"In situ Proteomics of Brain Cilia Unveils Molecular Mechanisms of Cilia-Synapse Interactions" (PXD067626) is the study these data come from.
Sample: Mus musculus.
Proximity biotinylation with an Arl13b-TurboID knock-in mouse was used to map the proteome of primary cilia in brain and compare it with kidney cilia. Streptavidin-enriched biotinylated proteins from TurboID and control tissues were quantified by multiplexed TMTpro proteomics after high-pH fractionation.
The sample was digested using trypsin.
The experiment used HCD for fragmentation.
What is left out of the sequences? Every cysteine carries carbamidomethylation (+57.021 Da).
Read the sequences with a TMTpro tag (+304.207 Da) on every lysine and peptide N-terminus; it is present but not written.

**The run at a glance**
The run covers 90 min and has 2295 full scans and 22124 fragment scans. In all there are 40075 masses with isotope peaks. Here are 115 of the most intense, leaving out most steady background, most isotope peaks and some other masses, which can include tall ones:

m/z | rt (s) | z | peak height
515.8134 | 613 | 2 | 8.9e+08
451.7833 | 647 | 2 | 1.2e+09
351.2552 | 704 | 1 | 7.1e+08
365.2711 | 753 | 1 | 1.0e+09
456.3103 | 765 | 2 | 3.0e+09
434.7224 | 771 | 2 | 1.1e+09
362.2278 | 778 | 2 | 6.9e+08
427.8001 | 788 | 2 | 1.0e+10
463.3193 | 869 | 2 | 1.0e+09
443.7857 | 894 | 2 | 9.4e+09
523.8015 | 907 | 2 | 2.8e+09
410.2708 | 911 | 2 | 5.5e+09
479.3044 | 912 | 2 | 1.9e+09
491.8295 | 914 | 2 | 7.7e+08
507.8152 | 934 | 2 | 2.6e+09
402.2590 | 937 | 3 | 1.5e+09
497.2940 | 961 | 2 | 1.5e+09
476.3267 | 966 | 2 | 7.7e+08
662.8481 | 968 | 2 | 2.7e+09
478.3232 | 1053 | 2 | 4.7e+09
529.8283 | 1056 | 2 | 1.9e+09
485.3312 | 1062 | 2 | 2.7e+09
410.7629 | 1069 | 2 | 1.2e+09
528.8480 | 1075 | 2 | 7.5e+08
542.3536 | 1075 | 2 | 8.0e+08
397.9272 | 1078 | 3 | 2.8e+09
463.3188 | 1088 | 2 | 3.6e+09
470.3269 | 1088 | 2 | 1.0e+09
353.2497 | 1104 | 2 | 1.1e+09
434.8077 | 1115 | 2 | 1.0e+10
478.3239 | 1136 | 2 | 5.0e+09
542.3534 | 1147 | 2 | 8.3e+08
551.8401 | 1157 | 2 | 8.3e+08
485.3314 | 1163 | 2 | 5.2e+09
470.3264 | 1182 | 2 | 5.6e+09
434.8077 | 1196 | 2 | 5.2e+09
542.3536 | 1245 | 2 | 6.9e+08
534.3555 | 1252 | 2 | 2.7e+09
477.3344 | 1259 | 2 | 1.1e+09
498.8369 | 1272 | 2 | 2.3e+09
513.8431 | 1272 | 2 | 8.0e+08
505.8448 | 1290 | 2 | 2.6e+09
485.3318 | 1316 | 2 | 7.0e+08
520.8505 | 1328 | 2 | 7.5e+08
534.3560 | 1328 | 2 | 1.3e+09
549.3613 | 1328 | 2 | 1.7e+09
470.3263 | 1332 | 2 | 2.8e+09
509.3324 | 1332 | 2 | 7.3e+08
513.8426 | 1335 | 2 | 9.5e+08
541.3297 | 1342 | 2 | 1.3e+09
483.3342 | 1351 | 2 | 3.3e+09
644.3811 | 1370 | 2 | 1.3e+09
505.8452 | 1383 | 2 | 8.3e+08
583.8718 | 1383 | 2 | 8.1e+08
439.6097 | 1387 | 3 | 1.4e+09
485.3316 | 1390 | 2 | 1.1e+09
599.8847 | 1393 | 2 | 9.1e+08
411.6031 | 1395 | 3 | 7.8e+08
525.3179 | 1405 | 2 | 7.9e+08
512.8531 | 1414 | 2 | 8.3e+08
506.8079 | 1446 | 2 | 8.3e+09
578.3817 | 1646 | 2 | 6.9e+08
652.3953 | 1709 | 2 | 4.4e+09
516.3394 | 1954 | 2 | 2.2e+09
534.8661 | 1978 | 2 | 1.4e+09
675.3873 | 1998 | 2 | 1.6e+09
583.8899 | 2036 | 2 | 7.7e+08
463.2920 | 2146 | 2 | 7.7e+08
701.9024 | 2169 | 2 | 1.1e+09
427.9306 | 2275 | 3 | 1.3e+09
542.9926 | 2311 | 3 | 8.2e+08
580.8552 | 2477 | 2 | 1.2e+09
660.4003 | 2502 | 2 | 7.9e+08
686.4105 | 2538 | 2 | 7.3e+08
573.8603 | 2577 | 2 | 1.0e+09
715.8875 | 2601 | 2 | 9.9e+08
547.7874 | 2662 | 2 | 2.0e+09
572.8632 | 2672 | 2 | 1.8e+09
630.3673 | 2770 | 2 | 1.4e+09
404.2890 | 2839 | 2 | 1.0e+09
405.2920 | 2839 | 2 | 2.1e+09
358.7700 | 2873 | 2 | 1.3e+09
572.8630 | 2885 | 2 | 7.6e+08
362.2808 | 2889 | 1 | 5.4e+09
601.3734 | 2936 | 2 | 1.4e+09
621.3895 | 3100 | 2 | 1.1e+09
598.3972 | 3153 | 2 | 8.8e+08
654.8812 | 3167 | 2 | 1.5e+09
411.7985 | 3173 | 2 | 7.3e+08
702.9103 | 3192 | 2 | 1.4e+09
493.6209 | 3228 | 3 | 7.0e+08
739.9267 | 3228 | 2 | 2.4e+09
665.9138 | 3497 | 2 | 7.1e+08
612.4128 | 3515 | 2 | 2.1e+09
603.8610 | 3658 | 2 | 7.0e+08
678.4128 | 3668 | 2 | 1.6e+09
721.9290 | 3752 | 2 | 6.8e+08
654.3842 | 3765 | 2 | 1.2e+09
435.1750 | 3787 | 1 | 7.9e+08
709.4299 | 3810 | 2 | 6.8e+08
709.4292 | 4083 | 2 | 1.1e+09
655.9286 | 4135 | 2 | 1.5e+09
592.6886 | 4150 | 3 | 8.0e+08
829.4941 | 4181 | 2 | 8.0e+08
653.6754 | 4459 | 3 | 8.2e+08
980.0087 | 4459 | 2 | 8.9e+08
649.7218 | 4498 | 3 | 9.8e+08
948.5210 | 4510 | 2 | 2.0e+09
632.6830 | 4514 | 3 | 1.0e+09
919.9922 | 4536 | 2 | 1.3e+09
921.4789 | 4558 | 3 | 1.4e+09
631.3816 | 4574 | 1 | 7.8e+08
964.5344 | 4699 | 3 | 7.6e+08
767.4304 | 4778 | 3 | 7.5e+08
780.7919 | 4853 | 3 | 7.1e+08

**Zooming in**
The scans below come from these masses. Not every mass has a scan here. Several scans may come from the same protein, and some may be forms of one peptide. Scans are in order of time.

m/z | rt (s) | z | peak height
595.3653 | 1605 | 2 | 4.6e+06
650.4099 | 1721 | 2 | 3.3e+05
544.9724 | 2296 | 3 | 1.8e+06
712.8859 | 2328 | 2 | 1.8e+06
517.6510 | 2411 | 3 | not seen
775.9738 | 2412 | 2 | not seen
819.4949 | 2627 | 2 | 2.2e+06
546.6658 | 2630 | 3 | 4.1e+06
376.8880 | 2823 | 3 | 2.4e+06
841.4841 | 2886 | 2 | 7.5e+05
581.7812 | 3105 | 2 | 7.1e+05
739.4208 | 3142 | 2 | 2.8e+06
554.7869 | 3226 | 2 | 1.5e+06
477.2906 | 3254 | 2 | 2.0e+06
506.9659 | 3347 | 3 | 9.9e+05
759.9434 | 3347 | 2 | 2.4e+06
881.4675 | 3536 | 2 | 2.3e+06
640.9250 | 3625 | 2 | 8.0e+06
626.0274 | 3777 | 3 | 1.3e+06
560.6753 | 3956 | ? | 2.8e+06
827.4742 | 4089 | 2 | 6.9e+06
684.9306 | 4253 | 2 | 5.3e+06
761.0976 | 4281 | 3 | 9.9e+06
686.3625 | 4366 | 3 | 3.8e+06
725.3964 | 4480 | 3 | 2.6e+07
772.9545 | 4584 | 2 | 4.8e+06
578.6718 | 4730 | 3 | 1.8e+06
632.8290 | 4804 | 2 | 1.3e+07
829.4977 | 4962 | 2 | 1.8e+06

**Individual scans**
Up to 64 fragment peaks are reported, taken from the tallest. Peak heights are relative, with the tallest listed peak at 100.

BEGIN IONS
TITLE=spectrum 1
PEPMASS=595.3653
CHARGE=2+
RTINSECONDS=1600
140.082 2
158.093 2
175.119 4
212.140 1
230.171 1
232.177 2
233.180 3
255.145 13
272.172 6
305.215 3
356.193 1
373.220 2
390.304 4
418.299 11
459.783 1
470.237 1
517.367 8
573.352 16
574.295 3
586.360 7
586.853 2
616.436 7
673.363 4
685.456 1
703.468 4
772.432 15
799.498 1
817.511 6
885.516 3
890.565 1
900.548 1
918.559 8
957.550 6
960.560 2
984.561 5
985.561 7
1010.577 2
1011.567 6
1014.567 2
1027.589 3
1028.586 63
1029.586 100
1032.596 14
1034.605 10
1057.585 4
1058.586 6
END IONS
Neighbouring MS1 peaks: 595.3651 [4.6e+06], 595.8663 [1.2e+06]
Peak labels: 158.093 y1-NH3; 175.119 y1; 255.145 y2-NH3; 272.172 y2; 305.215 whole tag; 356.193 y3-NH3; 373.220 y3; 390.304 a1; 418.299 b1; 470.237 y4-NH3; 517.367 b2; 574.295 y5; 586.360 prec-H2O++; 586.853 prec-NH3++; 616.436 b3; 673.363 y6; 685.456 b4-H2O; 703.468 b4; 772.432 y7; 799.498 b5-H2O; 817.511 b5; 890.565 a6; 900.548 b6-H2O; 918.559 b6
Ranking:
1. IVVSNTPR (confident, 99%)

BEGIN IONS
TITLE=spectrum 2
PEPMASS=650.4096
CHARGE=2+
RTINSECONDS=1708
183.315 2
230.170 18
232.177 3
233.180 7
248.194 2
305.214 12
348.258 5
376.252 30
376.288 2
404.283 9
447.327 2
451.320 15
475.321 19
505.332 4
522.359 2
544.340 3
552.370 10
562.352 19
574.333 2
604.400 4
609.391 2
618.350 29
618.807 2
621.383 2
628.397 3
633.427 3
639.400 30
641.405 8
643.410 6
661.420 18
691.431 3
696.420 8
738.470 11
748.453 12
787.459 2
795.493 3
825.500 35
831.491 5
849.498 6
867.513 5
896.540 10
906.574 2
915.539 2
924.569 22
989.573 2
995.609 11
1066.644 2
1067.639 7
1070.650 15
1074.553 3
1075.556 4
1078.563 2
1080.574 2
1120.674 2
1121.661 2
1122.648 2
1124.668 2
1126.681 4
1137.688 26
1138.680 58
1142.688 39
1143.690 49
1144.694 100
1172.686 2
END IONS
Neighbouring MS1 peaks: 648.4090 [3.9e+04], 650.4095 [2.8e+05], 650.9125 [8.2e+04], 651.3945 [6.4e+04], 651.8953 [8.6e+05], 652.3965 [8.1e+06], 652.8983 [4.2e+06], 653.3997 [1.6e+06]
Peak labels: 305.214 whole tag; 376.288 a1; 404.283 b1; 451.320 y1; 505.332 b2; 522.359 y2; 604.400 b3; 609.391 y3; 641.405 prec-H2O++; 691.431 b4; 696.420 y4; 795.493 y5; 831.491 b6-H2O; 849.498 b6; 896.540 y6
Ranking:
1. VTVSSAK (probable, 90%)

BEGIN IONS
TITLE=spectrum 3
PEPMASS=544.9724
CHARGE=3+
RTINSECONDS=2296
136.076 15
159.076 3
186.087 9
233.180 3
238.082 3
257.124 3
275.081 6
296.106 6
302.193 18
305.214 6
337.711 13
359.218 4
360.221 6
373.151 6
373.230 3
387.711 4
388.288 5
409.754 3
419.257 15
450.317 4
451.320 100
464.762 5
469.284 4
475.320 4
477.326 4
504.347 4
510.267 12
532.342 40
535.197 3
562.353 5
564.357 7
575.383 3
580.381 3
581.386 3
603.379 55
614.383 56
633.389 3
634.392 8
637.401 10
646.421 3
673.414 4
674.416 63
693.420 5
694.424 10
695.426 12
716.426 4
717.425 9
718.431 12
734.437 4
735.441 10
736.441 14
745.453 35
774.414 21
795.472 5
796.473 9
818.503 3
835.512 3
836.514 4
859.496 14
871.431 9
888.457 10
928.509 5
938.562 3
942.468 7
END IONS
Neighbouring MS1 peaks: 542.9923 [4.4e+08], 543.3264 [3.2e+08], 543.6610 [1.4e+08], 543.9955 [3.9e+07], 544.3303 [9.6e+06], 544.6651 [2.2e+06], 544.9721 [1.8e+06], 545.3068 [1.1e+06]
Peak labels: 136.076 immonium Y; 186.087 internal-AN; 257.124 internal-AAN; 275.081 internal-NC; 305.214 whole tag; 387.711 y3++; 419.257 b1; 451.320 y1; 504.347 a2; 532.342 b2; 575.383 a3; 603.379 b3; 614.383 y2; 646.421 a4; 674.416 b4; 745.453 b5; 774.414 y3; 859.496 b6; 871.431 y4-NH3; 888.457 y4; 942.468 y5-NH3
Ranking:
1. NLAAANCYK (confident, 99%)

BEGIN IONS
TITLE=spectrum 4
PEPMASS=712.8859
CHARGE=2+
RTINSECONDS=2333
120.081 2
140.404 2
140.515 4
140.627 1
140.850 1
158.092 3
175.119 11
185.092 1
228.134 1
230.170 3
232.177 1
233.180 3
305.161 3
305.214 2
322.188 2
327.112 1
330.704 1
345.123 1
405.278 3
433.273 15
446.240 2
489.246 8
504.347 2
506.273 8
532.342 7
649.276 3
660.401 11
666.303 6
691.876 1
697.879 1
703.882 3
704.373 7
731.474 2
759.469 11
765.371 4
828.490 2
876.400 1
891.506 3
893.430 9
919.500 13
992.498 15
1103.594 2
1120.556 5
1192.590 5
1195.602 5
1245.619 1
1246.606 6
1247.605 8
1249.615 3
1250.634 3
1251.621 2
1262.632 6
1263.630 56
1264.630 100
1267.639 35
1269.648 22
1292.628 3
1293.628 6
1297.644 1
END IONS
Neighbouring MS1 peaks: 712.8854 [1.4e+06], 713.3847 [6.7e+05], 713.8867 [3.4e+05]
Peak labels: 120.081 immonium F; 158.092 y1-NH3; 175.119 y1; 305.161 y2-NH3; 305.214 whole tag; 322.188 y2; 327.112 internal-CPS-H2O; 345.123 internal-CPS; 405.278 a1; 433.273 b1; 489.246 y4-NH3; 504.347 a2; 506.273 y4; 532.342 b2; 649.276 y5-NH3; 660.401 b3; 666.303 y5; 703.882 prec-H2O++; 704.373 prec-NH3++; 731.474 a4; 759.469 b4; 765.371 y6; 876.400 y7-NH3; 891.506 a5; 893.430 y7; 919.500 b5; 992.498 y8; 1103.594 b7
Ranking:
1. QVQVCPSFR (confident, 99%)

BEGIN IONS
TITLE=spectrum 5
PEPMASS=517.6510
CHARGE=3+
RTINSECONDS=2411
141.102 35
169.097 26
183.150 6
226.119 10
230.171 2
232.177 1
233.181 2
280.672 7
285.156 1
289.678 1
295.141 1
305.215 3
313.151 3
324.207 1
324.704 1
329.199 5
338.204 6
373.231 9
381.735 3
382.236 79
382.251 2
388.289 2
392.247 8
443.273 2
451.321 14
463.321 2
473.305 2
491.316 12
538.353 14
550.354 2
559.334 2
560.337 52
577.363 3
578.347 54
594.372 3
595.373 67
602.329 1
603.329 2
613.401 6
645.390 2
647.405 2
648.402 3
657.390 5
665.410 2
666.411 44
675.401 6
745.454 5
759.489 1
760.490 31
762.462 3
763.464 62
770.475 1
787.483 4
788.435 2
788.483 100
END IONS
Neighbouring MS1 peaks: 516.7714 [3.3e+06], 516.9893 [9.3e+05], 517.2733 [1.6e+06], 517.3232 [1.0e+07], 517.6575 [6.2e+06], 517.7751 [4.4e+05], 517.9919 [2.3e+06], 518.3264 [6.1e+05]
Peak labels: 141.102 internal-PA-CO; 169.097 internal-PA; 226.119 internal-PAG; 289.678 y3-NH3++; 305.215 whole tag; 313.151 internal-PAGS; 324.704 y4-H2O++; 373.231 y5-H2O++; 382.236 y5++; 392.247 b1; 451.321 y1; 463.321 a2; 473.305 b2-H2O; 491.316 b2; 538.353 y2; 550.354 a3; 560.337 b3-H2O; 577.363 y3-H2O; 578.347 b3; 595.373 y3; 647.405 a4; 648.402 y4-H2O; 657.390 b4-H2O; 666.411 y4; 675.401 b4; 745.454 y5-H2O; 760.490 a5; 763.464 y5; 770.475 b5-H2O; 788.483 b5
Ranking:
1. SVSPIPAGSK (confident, 99%)

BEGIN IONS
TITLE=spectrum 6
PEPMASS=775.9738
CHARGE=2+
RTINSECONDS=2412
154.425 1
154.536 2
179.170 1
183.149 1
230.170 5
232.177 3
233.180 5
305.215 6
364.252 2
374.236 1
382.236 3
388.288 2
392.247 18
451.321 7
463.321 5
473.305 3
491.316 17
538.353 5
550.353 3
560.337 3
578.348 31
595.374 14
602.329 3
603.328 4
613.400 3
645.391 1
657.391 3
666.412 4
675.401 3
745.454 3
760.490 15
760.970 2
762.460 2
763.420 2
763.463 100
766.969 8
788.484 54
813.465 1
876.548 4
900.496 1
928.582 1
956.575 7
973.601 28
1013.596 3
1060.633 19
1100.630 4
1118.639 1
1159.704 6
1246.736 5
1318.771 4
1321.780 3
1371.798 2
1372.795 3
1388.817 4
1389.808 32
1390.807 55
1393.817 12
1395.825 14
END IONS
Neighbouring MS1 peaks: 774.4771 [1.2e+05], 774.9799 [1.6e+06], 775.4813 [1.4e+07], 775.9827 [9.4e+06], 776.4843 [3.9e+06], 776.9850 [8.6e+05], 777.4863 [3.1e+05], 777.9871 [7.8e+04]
The same neutral mass as scan 5, in a different charge state and at about the same time. The peaks in common include that scan's b4, b5, y1, y2, y3, y4, y5 and y5++.
Peak labels: 305.215 whole tag; 364.252 a1; 382.236 y5++; 392.247 b1; 451.321 y1; 463.321 a2; 473.305 b2-H2O; 491.316 b2; 538.353 y2; 550.353 a3; 560.337 b3-H2O; 578.348 b3; 595.374 y3; 657.391 b4-H2O; 666.412 y4; 675.401 b4; 745.454 y5-H2O; 760.490 a5; 763.463 y5; 766.969 prec-H2O++; 788.484 b5; 876.548 y6; 928.582 a7; 956.575 b7; 973.601 y7; 1013.596 b8; 1060.633 y8; 1100.630 b9; 1159.704 y9
Ranking:
1. SVSPIPAGSK (confident, 99%)

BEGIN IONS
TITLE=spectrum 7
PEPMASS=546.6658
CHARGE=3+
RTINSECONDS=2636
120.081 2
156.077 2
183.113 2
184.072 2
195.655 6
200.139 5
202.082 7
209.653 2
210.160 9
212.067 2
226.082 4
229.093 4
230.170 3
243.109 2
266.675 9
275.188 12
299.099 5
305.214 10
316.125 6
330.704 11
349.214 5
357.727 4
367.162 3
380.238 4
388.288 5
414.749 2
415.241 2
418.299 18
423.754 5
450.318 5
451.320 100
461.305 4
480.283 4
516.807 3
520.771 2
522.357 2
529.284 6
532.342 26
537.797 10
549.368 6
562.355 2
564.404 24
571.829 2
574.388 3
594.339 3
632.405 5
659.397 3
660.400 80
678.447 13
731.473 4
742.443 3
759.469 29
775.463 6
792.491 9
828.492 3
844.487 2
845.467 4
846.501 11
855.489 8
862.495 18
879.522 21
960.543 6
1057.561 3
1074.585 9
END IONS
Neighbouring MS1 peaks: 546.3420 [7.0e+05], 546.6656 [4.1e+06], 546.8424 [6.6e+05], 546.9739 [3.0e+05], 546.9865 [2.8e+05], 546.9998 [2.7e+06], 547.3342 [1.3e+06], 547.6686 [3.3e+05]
Peak labels: 184.072 internal-SN-H2O; 202.082 internal-SN; 229.093 internal-NN; 243.109 internal-NQ; 305.214 whole tag; 316.125 internal-SNN; 418.299 b1; 451.320 y1; 532.342 b2; 564.404 y2; 632.405 a3; 660.400 b3; 678.447 y3; 731.473 a4; 742.443 b4-NH3; 759.469 b4; 775.463 y4-NH3; 792.491 y4; 828.492 b5-H2O; 846.501 b5; 862.495 y5-NH3; 879.522 y5; 960.543 b6; 1057.561 b7-NH3; 1074.585 b7
Ranking:
1. LNQVSNNIK (confident, 99%)

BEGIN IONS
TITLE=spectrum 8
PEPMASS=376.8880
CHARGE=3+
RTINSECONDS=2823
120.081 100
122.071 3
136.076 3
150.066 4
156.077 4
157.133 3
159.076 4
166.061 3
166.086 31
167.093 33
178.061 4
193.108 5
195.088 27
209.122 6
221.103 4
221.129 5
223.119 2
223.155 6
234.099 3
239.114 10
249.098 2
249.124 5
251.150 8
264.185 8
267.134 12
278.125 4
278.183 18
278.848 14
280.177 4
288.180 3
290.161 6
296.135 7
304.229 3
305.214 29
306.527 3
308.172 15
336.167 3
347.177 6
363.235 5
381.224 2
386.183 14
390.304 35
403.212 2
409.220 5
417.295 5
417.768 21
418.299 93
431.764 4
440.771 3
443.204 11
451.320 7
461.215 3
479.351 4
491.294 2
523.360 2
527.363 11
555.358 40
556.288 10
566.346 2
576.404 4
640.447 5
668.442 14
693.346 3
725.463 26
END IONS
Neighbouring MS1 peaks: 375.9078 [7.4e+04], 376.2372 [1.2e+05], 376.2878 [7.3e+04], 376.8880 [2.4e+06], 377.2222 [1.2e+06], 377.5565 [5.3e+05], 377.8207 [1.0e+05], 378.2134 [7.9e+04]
Peak labels: 120.081 immonium F; 166.086 y1; 167.093 internal-GH-CO; 195.088 internal-GH; 221.103 internal-HT-H2O; 223.155 internal-HL-CO; 239.114 internal-HT; 249.124 y2-H2O; 251.150 internal-HL; 267.134 y2; 278.125 internal-GHT-H2O; 278.183 b2++; 296.135 internal-GHT; 305.214 whole tag; 308.172 internal-HLG; 347.177 y6-H2O++; 363.235 b4++; 386.183 y3-H2O; 390.304 a1; 409.220 internal-LGHT; 418.299 b1; 431.764 b5++; 443.204 y4-H2O; 461.215 y4; 527.363 a2; 555.358 b2; 556.288 y5-H2O; 640.447 a3; 668.442 b3; 693.346 y6-H2O; 725.463 b4
Ranking:
1. LHLGHTF (confident, 98%)

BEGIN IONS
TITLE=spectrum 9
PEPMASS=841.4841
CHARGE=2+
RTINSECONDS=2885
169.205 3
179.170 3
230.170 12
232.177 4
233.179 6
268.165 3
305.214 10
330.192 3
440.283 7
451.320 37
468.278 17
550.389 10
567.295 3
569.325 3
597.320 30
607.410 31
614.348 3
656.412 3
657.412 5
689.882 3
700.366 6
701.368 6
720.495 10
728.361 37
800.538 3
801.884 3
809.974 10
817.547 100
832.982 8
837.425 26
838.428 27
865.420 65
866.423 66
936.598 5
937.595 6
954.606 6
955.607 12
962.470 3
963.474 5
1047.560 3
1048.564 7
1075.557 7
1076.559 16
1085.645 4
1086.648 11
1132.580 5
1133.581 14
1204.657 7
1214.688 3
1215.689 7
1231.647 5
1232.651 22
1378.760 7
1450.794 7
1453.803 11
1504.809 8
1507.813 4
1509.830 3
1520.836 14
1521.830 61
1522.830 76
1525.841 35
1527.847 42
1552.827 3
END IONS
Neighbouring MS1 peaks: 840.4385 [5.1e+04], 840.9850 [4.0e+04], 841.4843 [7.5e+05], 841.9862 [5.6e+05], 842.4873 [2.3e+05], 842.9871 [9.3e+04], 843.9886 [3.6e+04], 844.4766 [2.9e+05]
Peak labels: 268.165 internal-PLG; 305.214 whole tag; 440.283 a1; 451.320 y1; 468.278 b1; 550.389 y2; 569.325 a2; 597.320 b2; 607.410 y3; 700.366 a3; 720.495 y4; 728.361 b3; 817.547 y5; 837.425 a4; 838.428 a4 iso1; 865.420 b4; 866.423 b4 iso1; 954.606 y6; 962.470 b5; 1047.560 a6; 1075.557 b6; 1085.645 y7; 1132.580 b7; 1214.688 y8; 1231.647 b8
Ranking:
1. YEMHPLGVK (confident, 99%)

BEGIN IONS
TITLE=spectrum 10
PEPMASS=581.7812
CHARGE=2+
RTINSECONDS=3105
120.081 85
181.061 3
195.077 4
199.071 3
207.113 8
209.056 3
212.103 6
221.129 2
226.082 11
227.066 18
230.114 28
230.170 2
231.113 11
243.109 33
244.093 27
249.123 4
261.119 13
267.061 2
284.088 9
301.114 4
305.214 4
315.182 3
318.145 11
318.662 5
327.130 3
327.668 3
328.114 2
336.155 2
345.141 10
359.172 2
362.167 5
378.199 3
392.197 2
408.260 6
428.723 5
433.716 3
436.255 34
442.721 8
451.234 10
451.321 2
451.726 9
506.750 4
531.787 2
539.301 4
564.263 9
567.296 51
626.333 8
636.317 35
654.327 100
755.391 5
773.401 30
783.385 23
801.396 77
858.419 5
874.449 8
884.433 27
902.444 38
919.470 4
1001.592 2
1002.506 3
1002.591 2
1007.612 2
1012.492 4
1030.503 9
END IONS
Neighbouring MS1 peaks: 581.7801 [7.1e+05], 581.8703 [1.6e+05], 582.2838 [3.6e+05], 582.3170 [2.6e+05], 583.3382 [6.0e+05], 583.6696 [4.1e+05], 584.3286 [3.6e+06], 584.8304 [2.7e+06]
Peak labels: 120.081 immonium F; 212.103 internal-TQ-H2O; 221.129 internal-FT-CO; 230.114 internal-TQ; 231.113 internal-FT-H2O; 243.109 y2-H2O; 244.093 y2-NH3; 249.123 internal-FT; 261.119 y2; 305.214 whole tag; 318.145 internal-SFT-H2O; 336.155 internal-SFT; 345.141 y3-NH3; 362.167 y3; 408.260 a1; 436.255 b1; 539.301 a2; 567.296 b2; 626.333 a3; 636.317 b3-H2O; 654.327 b3; 773.401 a4; 783.385 b4-H2O; 801.396 b4; 874.449 a5; 884.433 b5-H2O; 902.444 b5; 1002.506 a6; 1012.492 b6-H2O; 1030.503 b6
Ranking:
1. MMSFTQN (confident, 99%)

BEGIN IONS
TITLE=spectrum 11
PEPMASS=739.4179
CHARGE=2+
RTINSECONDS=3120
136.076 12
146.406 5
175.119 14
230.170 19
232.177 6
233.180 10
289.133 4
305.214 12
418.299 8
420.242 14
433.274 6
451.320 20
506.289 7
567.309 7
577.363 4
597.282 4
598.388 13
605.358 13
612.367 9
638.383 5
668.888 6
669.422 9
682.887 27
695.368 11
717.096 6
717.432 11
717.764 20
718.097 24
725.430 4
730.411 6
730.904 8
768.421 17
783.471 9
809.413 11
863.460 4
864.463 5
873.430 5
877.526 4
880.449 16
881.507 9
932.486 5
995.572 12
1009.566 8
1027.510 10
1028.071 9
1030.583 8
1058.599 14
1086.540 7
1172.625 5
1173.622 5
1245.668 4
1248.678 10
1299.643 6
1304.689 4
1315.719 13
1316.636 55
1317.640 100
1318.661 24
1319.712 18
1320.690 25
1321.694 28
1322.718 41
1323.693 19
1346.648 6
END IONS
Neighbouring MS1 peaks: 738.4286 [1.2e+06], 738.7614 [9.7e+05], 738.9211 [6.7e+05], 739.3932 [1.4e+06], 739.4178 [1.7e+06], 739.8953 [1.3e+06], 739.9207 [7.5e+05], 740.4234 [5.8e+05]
Peak labels: 305.214 whole tag; 420.242 b1; 451.320 y1; 567.309 b2; 598.388 y2; 669.422 y3; 695.368 b3; 730.411 prec-H2O++; 730.904 prec-NH3++; 783.471 y4; 809.413 b4; 880.449 b5; 1027.510 b6; 1058.599 y6
Ranking:
1. DFQNAFK (confident, 99%)

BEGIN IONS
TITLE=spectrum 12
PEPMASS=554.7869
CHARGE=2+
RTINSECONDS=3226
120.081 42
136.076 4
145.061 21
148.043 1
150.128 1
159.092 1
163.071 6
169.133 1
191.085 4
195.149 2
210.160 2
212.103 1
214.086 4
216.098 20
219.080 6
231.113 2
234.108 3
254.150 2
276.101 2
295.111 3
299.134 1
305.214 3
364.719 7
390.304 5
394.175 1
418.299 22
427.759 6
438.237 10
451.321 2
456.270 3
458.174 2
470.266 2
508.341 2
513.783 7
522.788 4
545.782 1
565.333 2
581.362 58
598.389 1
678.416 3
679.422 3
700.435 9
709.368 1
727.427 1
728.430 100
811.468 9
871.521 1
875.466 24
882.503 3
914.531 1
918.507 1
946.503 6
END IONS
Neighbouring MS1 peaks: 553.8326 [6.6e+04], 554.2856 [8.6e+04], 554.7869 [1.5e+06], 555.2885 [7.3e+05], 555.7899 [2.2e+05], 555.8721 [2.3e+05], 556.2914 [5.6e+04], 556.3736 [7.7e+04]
Peak labels: 120.081 immonium F; 136.076 immonium Y; 145.061 y2-H2O; 163.071 y2; 191.085 internal-M(+15.99)A-CO; 216.098 y3-H2O; 219.080 internal-M(+15.99)A; 234.108 y3; 276.101 internal-M(+15.99)AG; 295.111 internal-FM(+15.99); 305.214 whole tag; 390.304 a1; 418.299 b1; 458.174 internal-YFM(+15.99); 522.788 prec-CH4SO++; 545.782 prec-H2O++; 581.362 b2; 700.435 a3; 728.430 b3; 811.468 b4-CH4SO; 875.466 b4; 882.503 b5-CH4SO; 918.507 a5; 946.503 b5
Ranking:
1. IYFM(+15.99)AGS (probable, 95%)

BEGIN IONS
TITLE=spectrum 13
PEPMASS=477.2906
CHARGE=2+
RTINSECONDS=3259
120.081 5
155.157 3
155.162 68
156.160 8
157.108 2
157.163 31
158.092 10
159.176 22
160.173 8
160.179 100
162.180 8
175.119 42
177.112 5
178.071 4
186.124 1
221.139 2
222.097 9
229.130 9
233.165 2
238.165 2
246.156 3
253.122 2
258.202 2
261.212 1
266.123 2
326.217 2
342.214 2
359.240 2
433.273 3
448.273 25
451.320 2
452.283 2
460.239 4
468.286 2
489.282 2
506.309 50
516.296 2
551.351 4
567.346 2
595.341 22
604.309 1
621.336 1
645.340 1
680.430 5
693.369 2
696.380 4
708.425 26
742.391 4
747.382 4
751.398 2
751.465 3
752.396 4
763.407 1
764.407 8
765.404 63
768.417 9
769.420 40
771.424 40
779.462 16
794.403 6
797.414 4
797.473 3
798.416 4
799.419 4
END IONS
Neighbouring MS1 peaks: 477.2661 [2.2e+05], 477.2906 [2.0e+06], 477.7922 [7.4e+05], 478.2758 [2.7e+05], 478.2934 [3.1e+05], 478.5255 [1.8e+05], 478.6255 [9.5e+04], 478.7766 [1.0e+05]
Peak labels: none made
Ranking: no reliable match

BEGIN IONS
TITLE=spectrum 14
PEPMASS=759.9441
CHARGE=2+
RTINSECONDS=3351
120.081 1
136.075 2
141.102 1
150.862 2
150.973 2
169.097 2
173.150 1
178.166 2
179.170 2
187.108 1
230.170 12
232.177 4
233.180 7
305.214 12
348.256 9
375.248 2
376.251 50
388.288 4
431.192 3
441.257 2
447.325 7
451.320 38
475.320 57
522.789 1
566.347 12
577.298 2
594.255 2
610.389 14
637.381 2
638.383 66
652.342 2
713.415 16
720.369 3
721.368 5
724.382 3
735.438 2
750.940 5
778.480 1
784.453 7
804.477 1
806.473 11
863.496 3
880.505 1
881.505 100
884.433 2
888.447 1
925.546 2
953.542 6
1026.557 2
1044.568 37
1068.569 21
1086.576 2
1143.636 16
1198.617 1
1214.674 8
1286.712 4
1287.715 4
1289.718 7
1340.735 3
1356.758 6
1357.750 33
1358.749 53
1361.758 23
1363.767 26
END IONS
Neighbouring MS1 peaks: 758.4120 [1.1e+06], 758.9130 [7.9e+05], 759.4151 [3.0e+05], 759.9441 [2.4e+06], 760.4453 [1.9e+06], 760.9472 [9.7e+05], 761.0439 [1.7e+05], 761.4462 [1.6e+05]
Peak labels: 120.081 immonium F; 136.075 immonium Y; 141.102 internal-PA-CO; 169.097 internal-PA; 305.214 whole tag; 348.256 a1; 376.251 b1; 431.192 internal-PAFD; 441.257 y5++; 447.325 a2; 451.320 y1; 475.320 b2; 522.789 y6++; 566.347 y2; 610.389 a3; 638.383 b3; 713.415 y3; 735.438 b4; 750.940 prec-H2O++; 778.480 a5; 784.453 y4; 806.473 b5; 863.496 y5-H2O; 881.505 y5; 925.546 a6; 953.542 b6; 1026.557 y6-H2O; 1044.568 y6; 1068.569 b7; 1143.636 y7
Ranking:
1. AVYPAFDK (confident, 99%)

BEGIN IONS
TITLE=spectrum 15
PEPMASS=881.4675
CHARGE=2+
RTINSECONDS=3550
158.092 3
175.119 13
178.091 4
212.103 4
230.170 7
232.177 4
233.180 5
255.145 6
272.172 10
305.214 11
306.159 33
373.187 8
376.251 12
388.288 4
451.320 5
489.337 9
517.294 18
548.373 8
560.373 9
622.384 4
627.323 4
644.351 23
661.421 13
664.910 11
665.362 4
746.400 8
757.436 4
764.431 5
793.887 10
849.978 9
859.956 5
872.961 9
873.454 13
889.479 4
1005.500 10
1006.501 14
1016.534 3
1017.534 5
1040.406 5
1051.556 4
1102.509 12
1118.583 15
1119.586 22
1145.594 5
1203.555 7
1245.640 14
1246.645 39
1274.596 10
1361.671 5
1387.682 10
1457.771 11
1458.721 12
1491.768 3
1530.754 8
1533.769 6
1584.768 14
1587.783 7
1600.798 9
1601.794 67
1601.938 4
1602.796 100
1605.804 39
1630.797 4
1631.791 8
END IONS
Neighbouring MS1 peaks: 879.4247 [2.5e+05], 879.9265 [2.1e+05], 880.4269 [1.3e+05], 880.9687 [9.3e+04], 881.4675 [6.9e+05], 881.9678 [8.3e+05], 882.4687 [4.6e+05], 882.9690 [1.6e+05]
Peak labels: 158.092 y1-NH3; 175.119 y1; 255.145 y2-NH3; 272.172 y2; 305.214 whole tag; 517.294 b2; 627.323 y5-NH3; 644.351 y5; 746.400 b4; 757.436 y6; 872.961 prec-NH3++; 1005.500 b6; 1016.534 y8; 1118.583 b7; 1245.640 y10
Ranking:
1. PDTQQMIPFQPR (confident, 99%)

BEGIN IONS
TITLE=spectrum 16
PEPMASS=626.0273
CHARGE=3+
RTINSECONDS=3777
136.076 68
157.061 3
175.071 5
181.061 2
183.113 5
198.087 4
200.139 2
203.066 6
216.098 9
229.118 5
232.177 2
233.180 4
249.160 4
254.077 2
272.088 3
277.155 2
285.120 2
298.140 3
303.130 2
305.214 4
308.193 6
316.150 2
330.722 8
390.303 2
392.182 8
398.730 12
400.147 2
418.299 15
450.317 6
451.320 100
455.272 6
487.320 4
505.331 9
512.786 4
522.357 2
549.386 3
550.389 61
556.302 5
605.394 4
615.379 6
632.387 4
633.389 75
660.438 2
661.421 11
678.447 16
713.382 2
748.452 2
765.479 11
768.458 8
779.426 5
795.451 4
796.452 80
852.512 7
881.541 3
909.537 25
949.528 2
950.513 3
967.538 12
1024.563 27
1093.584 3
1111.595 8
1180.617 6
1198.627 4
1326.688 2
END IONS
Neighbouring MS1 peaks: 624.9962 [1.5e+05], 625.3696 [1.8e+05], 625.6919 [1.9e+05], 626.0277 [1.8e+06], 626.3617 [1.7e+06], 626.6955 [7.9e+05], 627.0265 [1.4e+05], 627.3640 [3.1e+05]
Peak labels: 136.076 immonium Y; 157.061 internal-SS-H2O; 175.071 internal-SS; 198.087 internal-SQ-H2O; 203.066 internal-DS; 216.098 internal-SQ; 229.118 internal-LD; 249.160 internal-YL-CO; 277.155 internal-YL; 285.120 internal-SSQ-H2O; 298.140 internal-LDS-H2O; 303.130 internal-SSQ; 305.214 whole tag; 316.150 internal-LDS; 390.303 a1; 392.182 internal-YLD; 418.299 b1; 451.320 y1; 487.320 b2-H2O; 505.331 b2; 550.389 y2; 605.394 a3; 615.379 b3-H2O; 633.389 b3; 660.438 y3-H2O; 661.421 y3-NH3; 678.447 y3; 748.452 y4-NH3; 765.479 y4; 768.458 a4; 779.426 b4-NH3; 796.452 b4; 852.512 y5; 881.541 a5; 909.537 b5; 949.528 y6-H2O; 950.513 y6-NH3; 967.538 y6; 1024.563 b6; 1093.584 b7-H2O; 1111.595 b7; 1180.617 b8-H2O; 1198.627 b8; 1326.688 b9
Ranking:
1. LSQYLDSSQVK (confident, 99%)

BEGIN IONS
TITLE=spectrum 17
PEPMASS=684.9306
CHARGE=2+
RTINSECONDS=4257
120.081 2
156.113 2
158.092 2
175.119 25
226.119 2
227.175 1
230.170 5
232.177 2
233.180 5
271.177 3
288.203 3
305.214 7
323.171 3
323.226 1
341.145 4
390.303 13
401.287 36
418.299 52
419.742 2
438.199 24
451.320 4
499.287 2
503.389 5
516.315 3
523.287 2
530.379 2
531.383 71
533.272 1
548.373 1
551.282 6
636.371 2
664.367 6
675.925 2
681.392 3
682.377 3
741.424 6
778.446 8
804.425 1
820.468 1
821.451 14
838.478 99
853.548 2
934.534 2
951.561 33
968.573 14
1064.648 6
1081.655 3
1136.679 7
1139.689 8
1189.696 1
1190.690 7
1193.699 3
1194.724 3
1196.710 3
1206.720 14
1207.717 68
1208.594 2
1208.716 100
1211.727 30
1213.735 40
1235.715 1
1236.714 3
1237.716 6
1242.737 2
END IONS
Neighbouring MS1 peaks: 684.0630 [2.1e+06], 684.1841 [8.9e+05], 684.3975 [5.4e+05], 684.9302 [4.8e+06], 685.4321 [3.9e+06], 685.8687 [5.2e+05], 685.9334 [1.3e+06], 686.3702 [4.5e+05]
Peak labels: 158.092 y1-NH3; 175.119 y1; 226.119 internal-PQ; 227.175 internal-IL; 271.177 y2-NH3; 288.203 y2; 305.214 whole tag; 323.171 internal-PPQ; 341.145 internal-PQD; 390.303 a1; 401.287 y3; 418.299 b1; 419.742 y7++; 438.199 internal-PPQD; 499.287 y4-NH3; 503.389 a2; 516.315 y4; 531.383 b2; 551.282 internal-PPQDI; 664.367 internal-PPQDIL; 675.925 prec-H2O++; 741.424 y6; 820.468 y7-H2O; 821.451 y7-NH3; 838.478 y7; 853.548 b5; 934.534 y8-NH3; 951.561 y8; 968.573 b6; 1081.655 b7
Ranking:
1. LIPPQDILR (confident, 99%)

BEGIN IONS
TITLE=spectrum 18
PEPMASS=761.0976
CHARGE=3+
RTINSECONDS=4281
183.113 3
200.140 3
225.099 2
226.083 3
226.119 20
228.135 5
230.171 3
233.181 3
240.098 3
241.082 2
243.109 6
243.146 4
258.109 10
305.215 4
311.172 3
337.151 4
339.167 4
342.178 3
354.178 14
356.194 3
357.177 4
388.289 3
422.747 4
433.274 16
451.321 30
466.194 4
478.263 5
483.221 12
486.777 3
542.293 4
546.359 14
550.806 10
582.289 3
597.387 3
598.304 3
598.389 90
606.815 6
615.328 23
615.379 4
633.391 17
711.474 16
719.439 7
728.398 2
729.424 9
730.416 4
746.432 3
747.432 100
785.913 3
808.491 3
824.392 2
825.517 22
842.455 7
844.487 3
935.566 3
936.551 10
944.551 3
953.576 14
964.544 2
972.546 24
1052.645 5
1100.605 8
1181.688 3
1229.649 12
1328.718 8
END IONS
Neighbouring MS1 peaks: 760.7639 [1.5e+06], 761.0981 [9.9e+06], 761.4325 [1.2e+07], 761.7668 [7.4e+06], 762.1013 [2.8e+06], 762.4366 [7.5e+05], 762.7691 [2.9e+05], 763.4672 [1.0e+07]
Peak labels: 200.140 internal-VQ-CO; 226.119 internal-PQ; 228.135 internal-VQ; 240.098 internal-QE-H2O; 243.109 internal-QN; 258.109 internal-QE; 305.215 whole tag; 339.167 internal-QEV-H2O; 342.178 internal-VQN; 354.178 internal-PQQ; 356.194 internal-QNI; 357.177 internal-QEV; 433.274 b1; 451.321 y1; 483.221 internal-PQQE; 546.359 b2; 582.289 internal-PQQEV; 598.389 y2; 615.379 b3-H2O; 633.391 b3; 711.474 y3; 719.439 a4; 729.424 b4-H2O; 747.432 b4; 808.491 y4-NH3; 825.517 y4; 844.487 b5; 936.551 y5-NH3; 944.551 a6; 953.576 y5; 972.546 b6; 1052.645 y6; 1100.605 b7; 1181.688 y7; 1229.649 b8; 1328.718 b9
Ranking:
1. QLSNPQQEVQNIFK (confident, 99%)

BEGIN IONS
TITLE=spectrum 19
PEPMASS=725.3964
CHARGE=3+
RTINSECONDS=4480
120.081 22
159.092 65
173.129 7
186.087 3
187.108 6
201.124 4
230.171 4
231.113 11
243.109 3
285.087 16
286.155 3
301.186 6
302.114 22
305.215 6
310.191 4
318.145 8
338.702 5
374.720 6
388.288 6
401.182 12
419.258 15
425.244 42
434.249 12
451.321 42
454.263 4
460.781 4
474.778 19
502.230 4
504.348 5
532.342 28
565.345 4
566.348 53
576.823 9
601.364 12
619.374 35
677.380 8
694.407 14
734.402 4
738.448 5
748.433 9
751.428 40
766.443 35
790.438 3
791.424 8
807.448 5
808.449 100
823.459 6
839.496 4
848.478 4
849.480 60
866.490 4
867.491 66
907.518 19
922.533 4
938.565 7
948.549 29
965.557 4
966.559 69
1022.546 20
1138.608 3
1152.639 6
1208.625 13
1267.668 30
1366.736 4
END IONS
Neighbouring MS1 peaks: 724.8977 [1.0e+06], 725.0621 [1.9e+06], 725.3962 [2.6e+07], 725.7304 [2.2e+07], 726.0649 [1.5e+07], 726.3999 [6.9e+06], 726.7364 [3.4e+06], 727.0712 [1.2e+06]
Peak labels: 120.081 immonium F; 159.092 immonium W; 173.129 internal-IS-CO; 186.087 internal-GQ; 201.124 internal-IS; 243.109 internal-GGQ; 286.155 internal-VW; 302.114 internal-WD; 305.215 whole tag; 338.702 y3-H2O++; 401.182 internal-VWD; 419.258 b1; 451.321 y1; 454.263 y6++; 502.230 internal-TVWD; 504.348 a2; 532.342 b2; 566.348 y2; 601.364 b3-H2O; 619.374 b3; 677.380 y3-NH3; 694.407 y3; 734.402 y4-NH3; 738.448 a4; 748.433 b4-H2O; 751.428 y4; 766.443 b4; 790.438 y5-H2O; 791.424 y5-NH3; 808.449 y5; 839.496 a5; 849.480 b5-H2O; 867.491 b5; 907.518 y6; 938.565 a6; 948.549 b6-H2O; 966.559 b6; 1022.546 y7; 1152.639 b7; 1208.625 y8; 1267.668 b8; 1366.736 b9
Ranking:
1. NISFTVWDVGGQDK (confident, 99%)

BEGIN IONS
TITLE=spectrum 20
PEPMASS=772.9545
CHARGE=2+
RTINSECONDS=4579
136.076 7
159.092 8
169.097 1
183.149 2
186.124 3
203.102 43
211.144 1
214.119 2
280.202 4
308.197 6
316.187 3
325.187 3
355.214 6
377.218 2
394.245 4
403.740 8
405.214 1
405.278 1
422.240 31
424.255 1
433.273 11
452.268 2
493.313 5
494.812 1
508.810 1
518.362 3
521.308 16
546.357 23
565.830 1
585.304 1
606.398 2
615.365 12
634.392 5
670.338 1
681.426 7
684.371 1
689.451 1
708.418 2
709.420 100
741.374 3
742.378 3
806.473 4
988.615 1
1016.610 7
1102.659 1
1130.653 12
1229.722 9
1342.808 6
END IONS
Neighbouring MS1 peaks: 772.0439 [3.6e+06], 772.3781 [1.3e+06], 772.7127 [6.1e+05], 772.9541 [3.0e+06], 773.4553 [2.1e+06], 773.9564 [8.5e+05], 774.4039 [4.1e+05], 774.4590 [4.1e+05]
Peak labels: 136.076 immonium Y; 183.149 internal-PI-CO; 186.124 internal-NV-CO; 203.102 y2; 211.144 internal-PI; 214.119 internal-NV; 308.197 internal-PPI; 316.187 y3; 325.187 internal-PIN; 405.278 a1; 422.240 internal-PPIN; 424.255 internal-PINV; 433.273 b1; 518.362 a2; 521.308 internal-PPINV; 546.357 b2; 634.392 internal-PPINVL; 681.426 a3; 709.420 b3; 806.473 b4; 988.615 a6; 1016.610 b6; 1102.659 a7; 1130.653 b7; 1229.722 b8; 1342.808 b9
Ranking:
1. QIYPPINVLPS (confident, 99%)

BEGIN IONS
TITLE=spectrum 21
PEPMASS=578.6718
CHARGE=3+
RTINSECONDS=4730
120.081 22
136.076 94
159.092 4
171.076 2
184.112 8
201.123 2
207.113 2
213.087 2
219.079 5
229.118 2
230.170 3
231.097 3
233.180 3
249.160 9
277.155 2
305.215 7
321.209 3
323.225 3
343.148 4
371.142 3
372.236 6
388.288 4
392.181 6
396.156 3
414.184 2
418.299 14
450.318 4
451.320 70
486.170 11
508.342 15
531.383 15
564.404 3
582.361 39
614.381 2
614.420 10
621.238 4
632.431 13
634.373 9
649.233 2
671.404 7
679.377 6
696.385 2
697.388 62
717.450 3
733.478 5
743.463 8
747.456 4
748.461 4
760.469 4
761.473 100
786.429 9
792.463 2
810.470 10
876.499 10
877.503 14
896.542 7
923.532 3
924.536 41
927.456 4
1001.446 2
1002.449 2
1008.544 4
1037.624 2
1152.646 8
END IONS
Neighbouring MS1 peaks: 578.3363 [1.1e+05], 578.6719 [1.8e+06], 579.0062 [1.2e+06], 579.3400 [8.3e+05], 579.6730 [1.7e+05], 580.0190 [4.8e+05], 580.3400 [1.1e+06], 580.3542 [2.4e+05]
Peak labels: 136.076 immonium Y; 201.123 internal-LD-CO; 213.087 internal-TE-H2O; 229.118 internal-LD; 231.097 internal-TE; 249.160 internal-YL-CO; 277.155 internal-YL; 305.215 whole tag; 392.181 internal-YLD; 418.299 b1; 451.320 y1; 531.383 b2; 582.361 y2; 614.420 b3-H2O; 632.431 b3; 679.377 y3-H2O; 697.388 y3; 733.478 a4; 743.463 b4-H2O; 761.473 b4; 792.463 y4-H2O; 810.470 y4; 896.542 a5; 924.536 b5; 1037.624 b6; 1152.646 b7
Ranking:
1. LLTEYLDMK (confident, 99%)

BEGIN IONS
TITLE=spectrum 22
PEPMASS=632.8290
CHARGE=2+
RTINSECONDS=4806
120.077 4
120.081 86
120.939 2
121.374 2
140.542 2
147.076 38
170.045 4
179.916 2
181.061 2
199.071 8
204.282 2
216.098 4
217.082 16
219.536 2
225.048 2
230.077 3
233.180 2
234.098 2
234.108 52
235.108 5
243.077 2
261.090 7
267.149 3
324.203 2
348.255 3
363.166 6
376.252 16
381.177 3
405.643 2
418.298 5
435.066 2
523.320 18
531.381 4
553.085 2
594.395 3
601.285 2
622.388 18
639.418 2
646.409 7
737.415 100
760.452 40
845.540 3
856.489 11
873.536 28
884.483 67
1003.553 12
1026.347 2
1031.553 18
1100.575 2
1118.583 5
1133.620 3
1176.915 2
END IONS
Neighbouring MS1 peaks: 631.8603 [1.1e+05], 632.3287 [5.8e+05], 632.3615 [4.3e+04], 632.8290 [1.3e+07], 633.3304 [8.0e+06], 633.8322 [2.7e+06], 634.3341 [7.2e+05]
Peak labels: 120.081 immonium F; 147.076 y1; 216.098 y2-H2O; 217.082 y2-NH3; 234.108 y2; 235.108 internal-FS; 348.255 a1; 363.166 y3-H2O; 376.252 b1; 381.177 y3; 523.320 b2; 594.395 a3; 622.388 b3; 737.415 b4; 856.489 a5; 884.483 b5; 1003.553 a6; 1031.553 b6; 1100.575 b7-H2O; 1118.583 b7
Ranking:
1. AFVDFFSQ (confident, 99%)

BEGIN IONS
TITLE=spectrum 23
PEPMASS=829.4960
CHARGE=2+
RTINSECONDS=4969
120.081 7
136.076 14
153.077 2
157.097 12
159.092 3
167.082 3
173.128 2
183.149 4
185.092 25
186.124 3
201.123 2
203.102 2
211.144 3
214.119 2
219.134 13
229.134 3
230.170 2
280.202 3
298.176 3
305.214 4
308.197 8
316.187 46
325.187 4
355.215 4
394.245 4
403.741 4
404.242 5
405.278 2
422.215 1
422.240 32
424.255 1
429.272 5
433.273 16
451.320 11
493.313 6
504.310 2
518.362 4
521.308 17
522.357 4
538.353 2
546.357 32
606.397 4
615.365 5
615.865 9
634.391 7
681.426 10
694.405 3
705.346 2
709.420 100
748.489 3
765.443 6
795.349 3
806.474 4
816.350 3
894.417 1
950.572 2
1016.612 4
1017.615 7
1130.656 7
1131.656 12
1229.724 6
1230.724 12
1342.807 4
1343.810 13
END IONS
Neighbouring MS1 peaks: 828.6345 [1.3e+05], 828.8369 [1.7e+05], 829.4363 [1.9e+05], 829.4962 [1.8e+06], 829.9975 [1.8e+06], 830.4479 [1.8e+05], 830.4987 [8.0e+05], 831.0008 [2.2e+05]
Against scan 20, the neutral mass is about 113.08 Da heavier. Shared peaks include scan 20's b1, b2, b3, b4, b6, b7, b8 and b9. Moved by the same mass: scan 20's y2 to 316.187 (y3 here), y3 to 429.272 (y4 here).
Peak labels: 136.076 immonium Y; 157.097 internal-PS-CO; 167.082 internal-PS-H2O; 183.149 internal-PI-CO; 185.092 internal-PS; 186.124 internal-NV-CO; 201.123 y2-H2O; 211.144 internal-PI; 214.119 internal-NV; 219.134 y2; 298.176 y3-H2O; 305.214 whole tag; 308.197 internal-PPI; 316.187 y3; 325.187 internal-PIN; 405.278 a1; 422.240 internal-PPIN; 424.255 internal-PINV; 429.272 y4; 433.273 b1; 518.362 a2; 521.308 internal-PPINV; 546.357 b2; 634.391 internal-PPINVL; 681.426 a3; 709.420 b3; 806.474 b4; 1016.612 b6; 1130.656 b7; 1229.724 b8; 1342.807 b9
Ranking:
1. QIYPPINVLPSL (confident, 99%)

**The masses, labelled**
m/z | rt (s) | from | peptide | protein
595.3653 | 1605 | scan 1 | IVVSNTPR | Gcn1
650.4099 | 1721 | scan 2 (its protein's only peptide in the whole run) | VTVSSAK | Wwp1 (rests on one peptide)
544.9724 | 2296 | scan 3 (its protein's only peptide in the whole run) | NLAAANCYK | Adk (rests on one peptide)
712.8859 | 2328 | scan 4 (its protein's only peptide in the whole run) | QVQVCPSFR | Baiap3 (rests on one peptide)
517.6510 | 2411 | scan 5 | SVSPIPAGSK | Dync1li1
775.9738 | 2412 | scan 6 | SVSPIPAGSK | Dync1li1
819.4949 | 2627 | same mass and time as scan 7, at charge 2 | LNQVSNNIK | Hsd17b12
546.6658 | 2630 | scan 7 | LNQVSNNIK | Hsd17b12
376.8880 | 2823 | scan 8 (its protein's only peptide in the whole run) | LHLGHTF | Lars1 (rests on one peptide)
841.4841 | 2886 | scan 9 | YEMHPLGVK | Bdh1
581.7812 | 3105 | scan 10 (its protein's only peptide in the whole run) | MMSFTQN | Diaph2 (rests on one peptide)
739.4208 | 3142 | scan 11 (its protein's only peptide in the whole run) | DFQNAFK | Pals1 (or a close relative) (rests on one peptide)
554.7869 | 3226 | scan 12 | IYFM(+15.99)AGS | Hsp90b1
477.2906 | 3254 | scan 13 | not assigned | -
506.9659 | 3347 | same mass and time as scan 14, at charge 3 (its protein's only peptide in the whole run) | AVYPAFDK | Ankh (rests on one peptide)
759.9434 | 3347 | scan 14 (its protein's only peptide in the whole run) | AVYPAFDK | Ankh (rests on one peptide)
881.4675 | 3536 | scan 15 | PDTQQMIPFQPR | Cstf3
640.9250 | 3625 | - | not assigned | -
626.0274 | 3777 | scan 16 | LSQYLDSSQVK | Gcn1
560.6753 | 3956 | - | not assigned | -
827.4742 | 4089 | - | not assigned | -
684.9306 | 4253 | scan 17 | LIPPQDILR | Exoc4
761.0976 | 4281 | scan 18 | QLSNPQQEVQNIFK | Ap2a2
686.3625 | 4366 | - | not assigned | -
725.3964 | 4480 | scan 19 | NISFTVWDVGGQDK | Arf1 (or a close relative)
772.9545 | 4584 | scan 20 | QIYPPINVLPS | Atp6v1b2
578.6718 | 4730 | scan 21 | LLTEYLDMK | Exoc4
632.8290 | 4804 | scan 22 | AFVDFFSQ | Hsd17b12
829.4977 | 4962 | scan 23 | QIYPPINVLPSL | Atp6v1b2

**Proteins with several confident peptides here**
- Scans 1 and 16: 2 peptides of Stalled ribosome sensor GCN1 (Gcn1, E9PVA8). These scans cover residues 1244-1254 and 1910-1917 of its 2671 residues.
- Scans 7 and 22: 2 peptides of Very-long-chain 3-oxoacyl-CoA reductase (Hsd17b12, O70503). These scans cover residues 87-95 and 207-214 of its 312 residues.
- Scans 17 and 21: 2 peptides of Exocyst complex component 4 (Exoc4, O35382). These scans cover residues 397-405 and 695-703 of its 975 residues.
- Scans 20 and 23: 2 peptides of V-type proton ATPase subunit B, brain isoform (Atp6v1b2, P62814). These scans cover residues 387-398 of its 511 residues.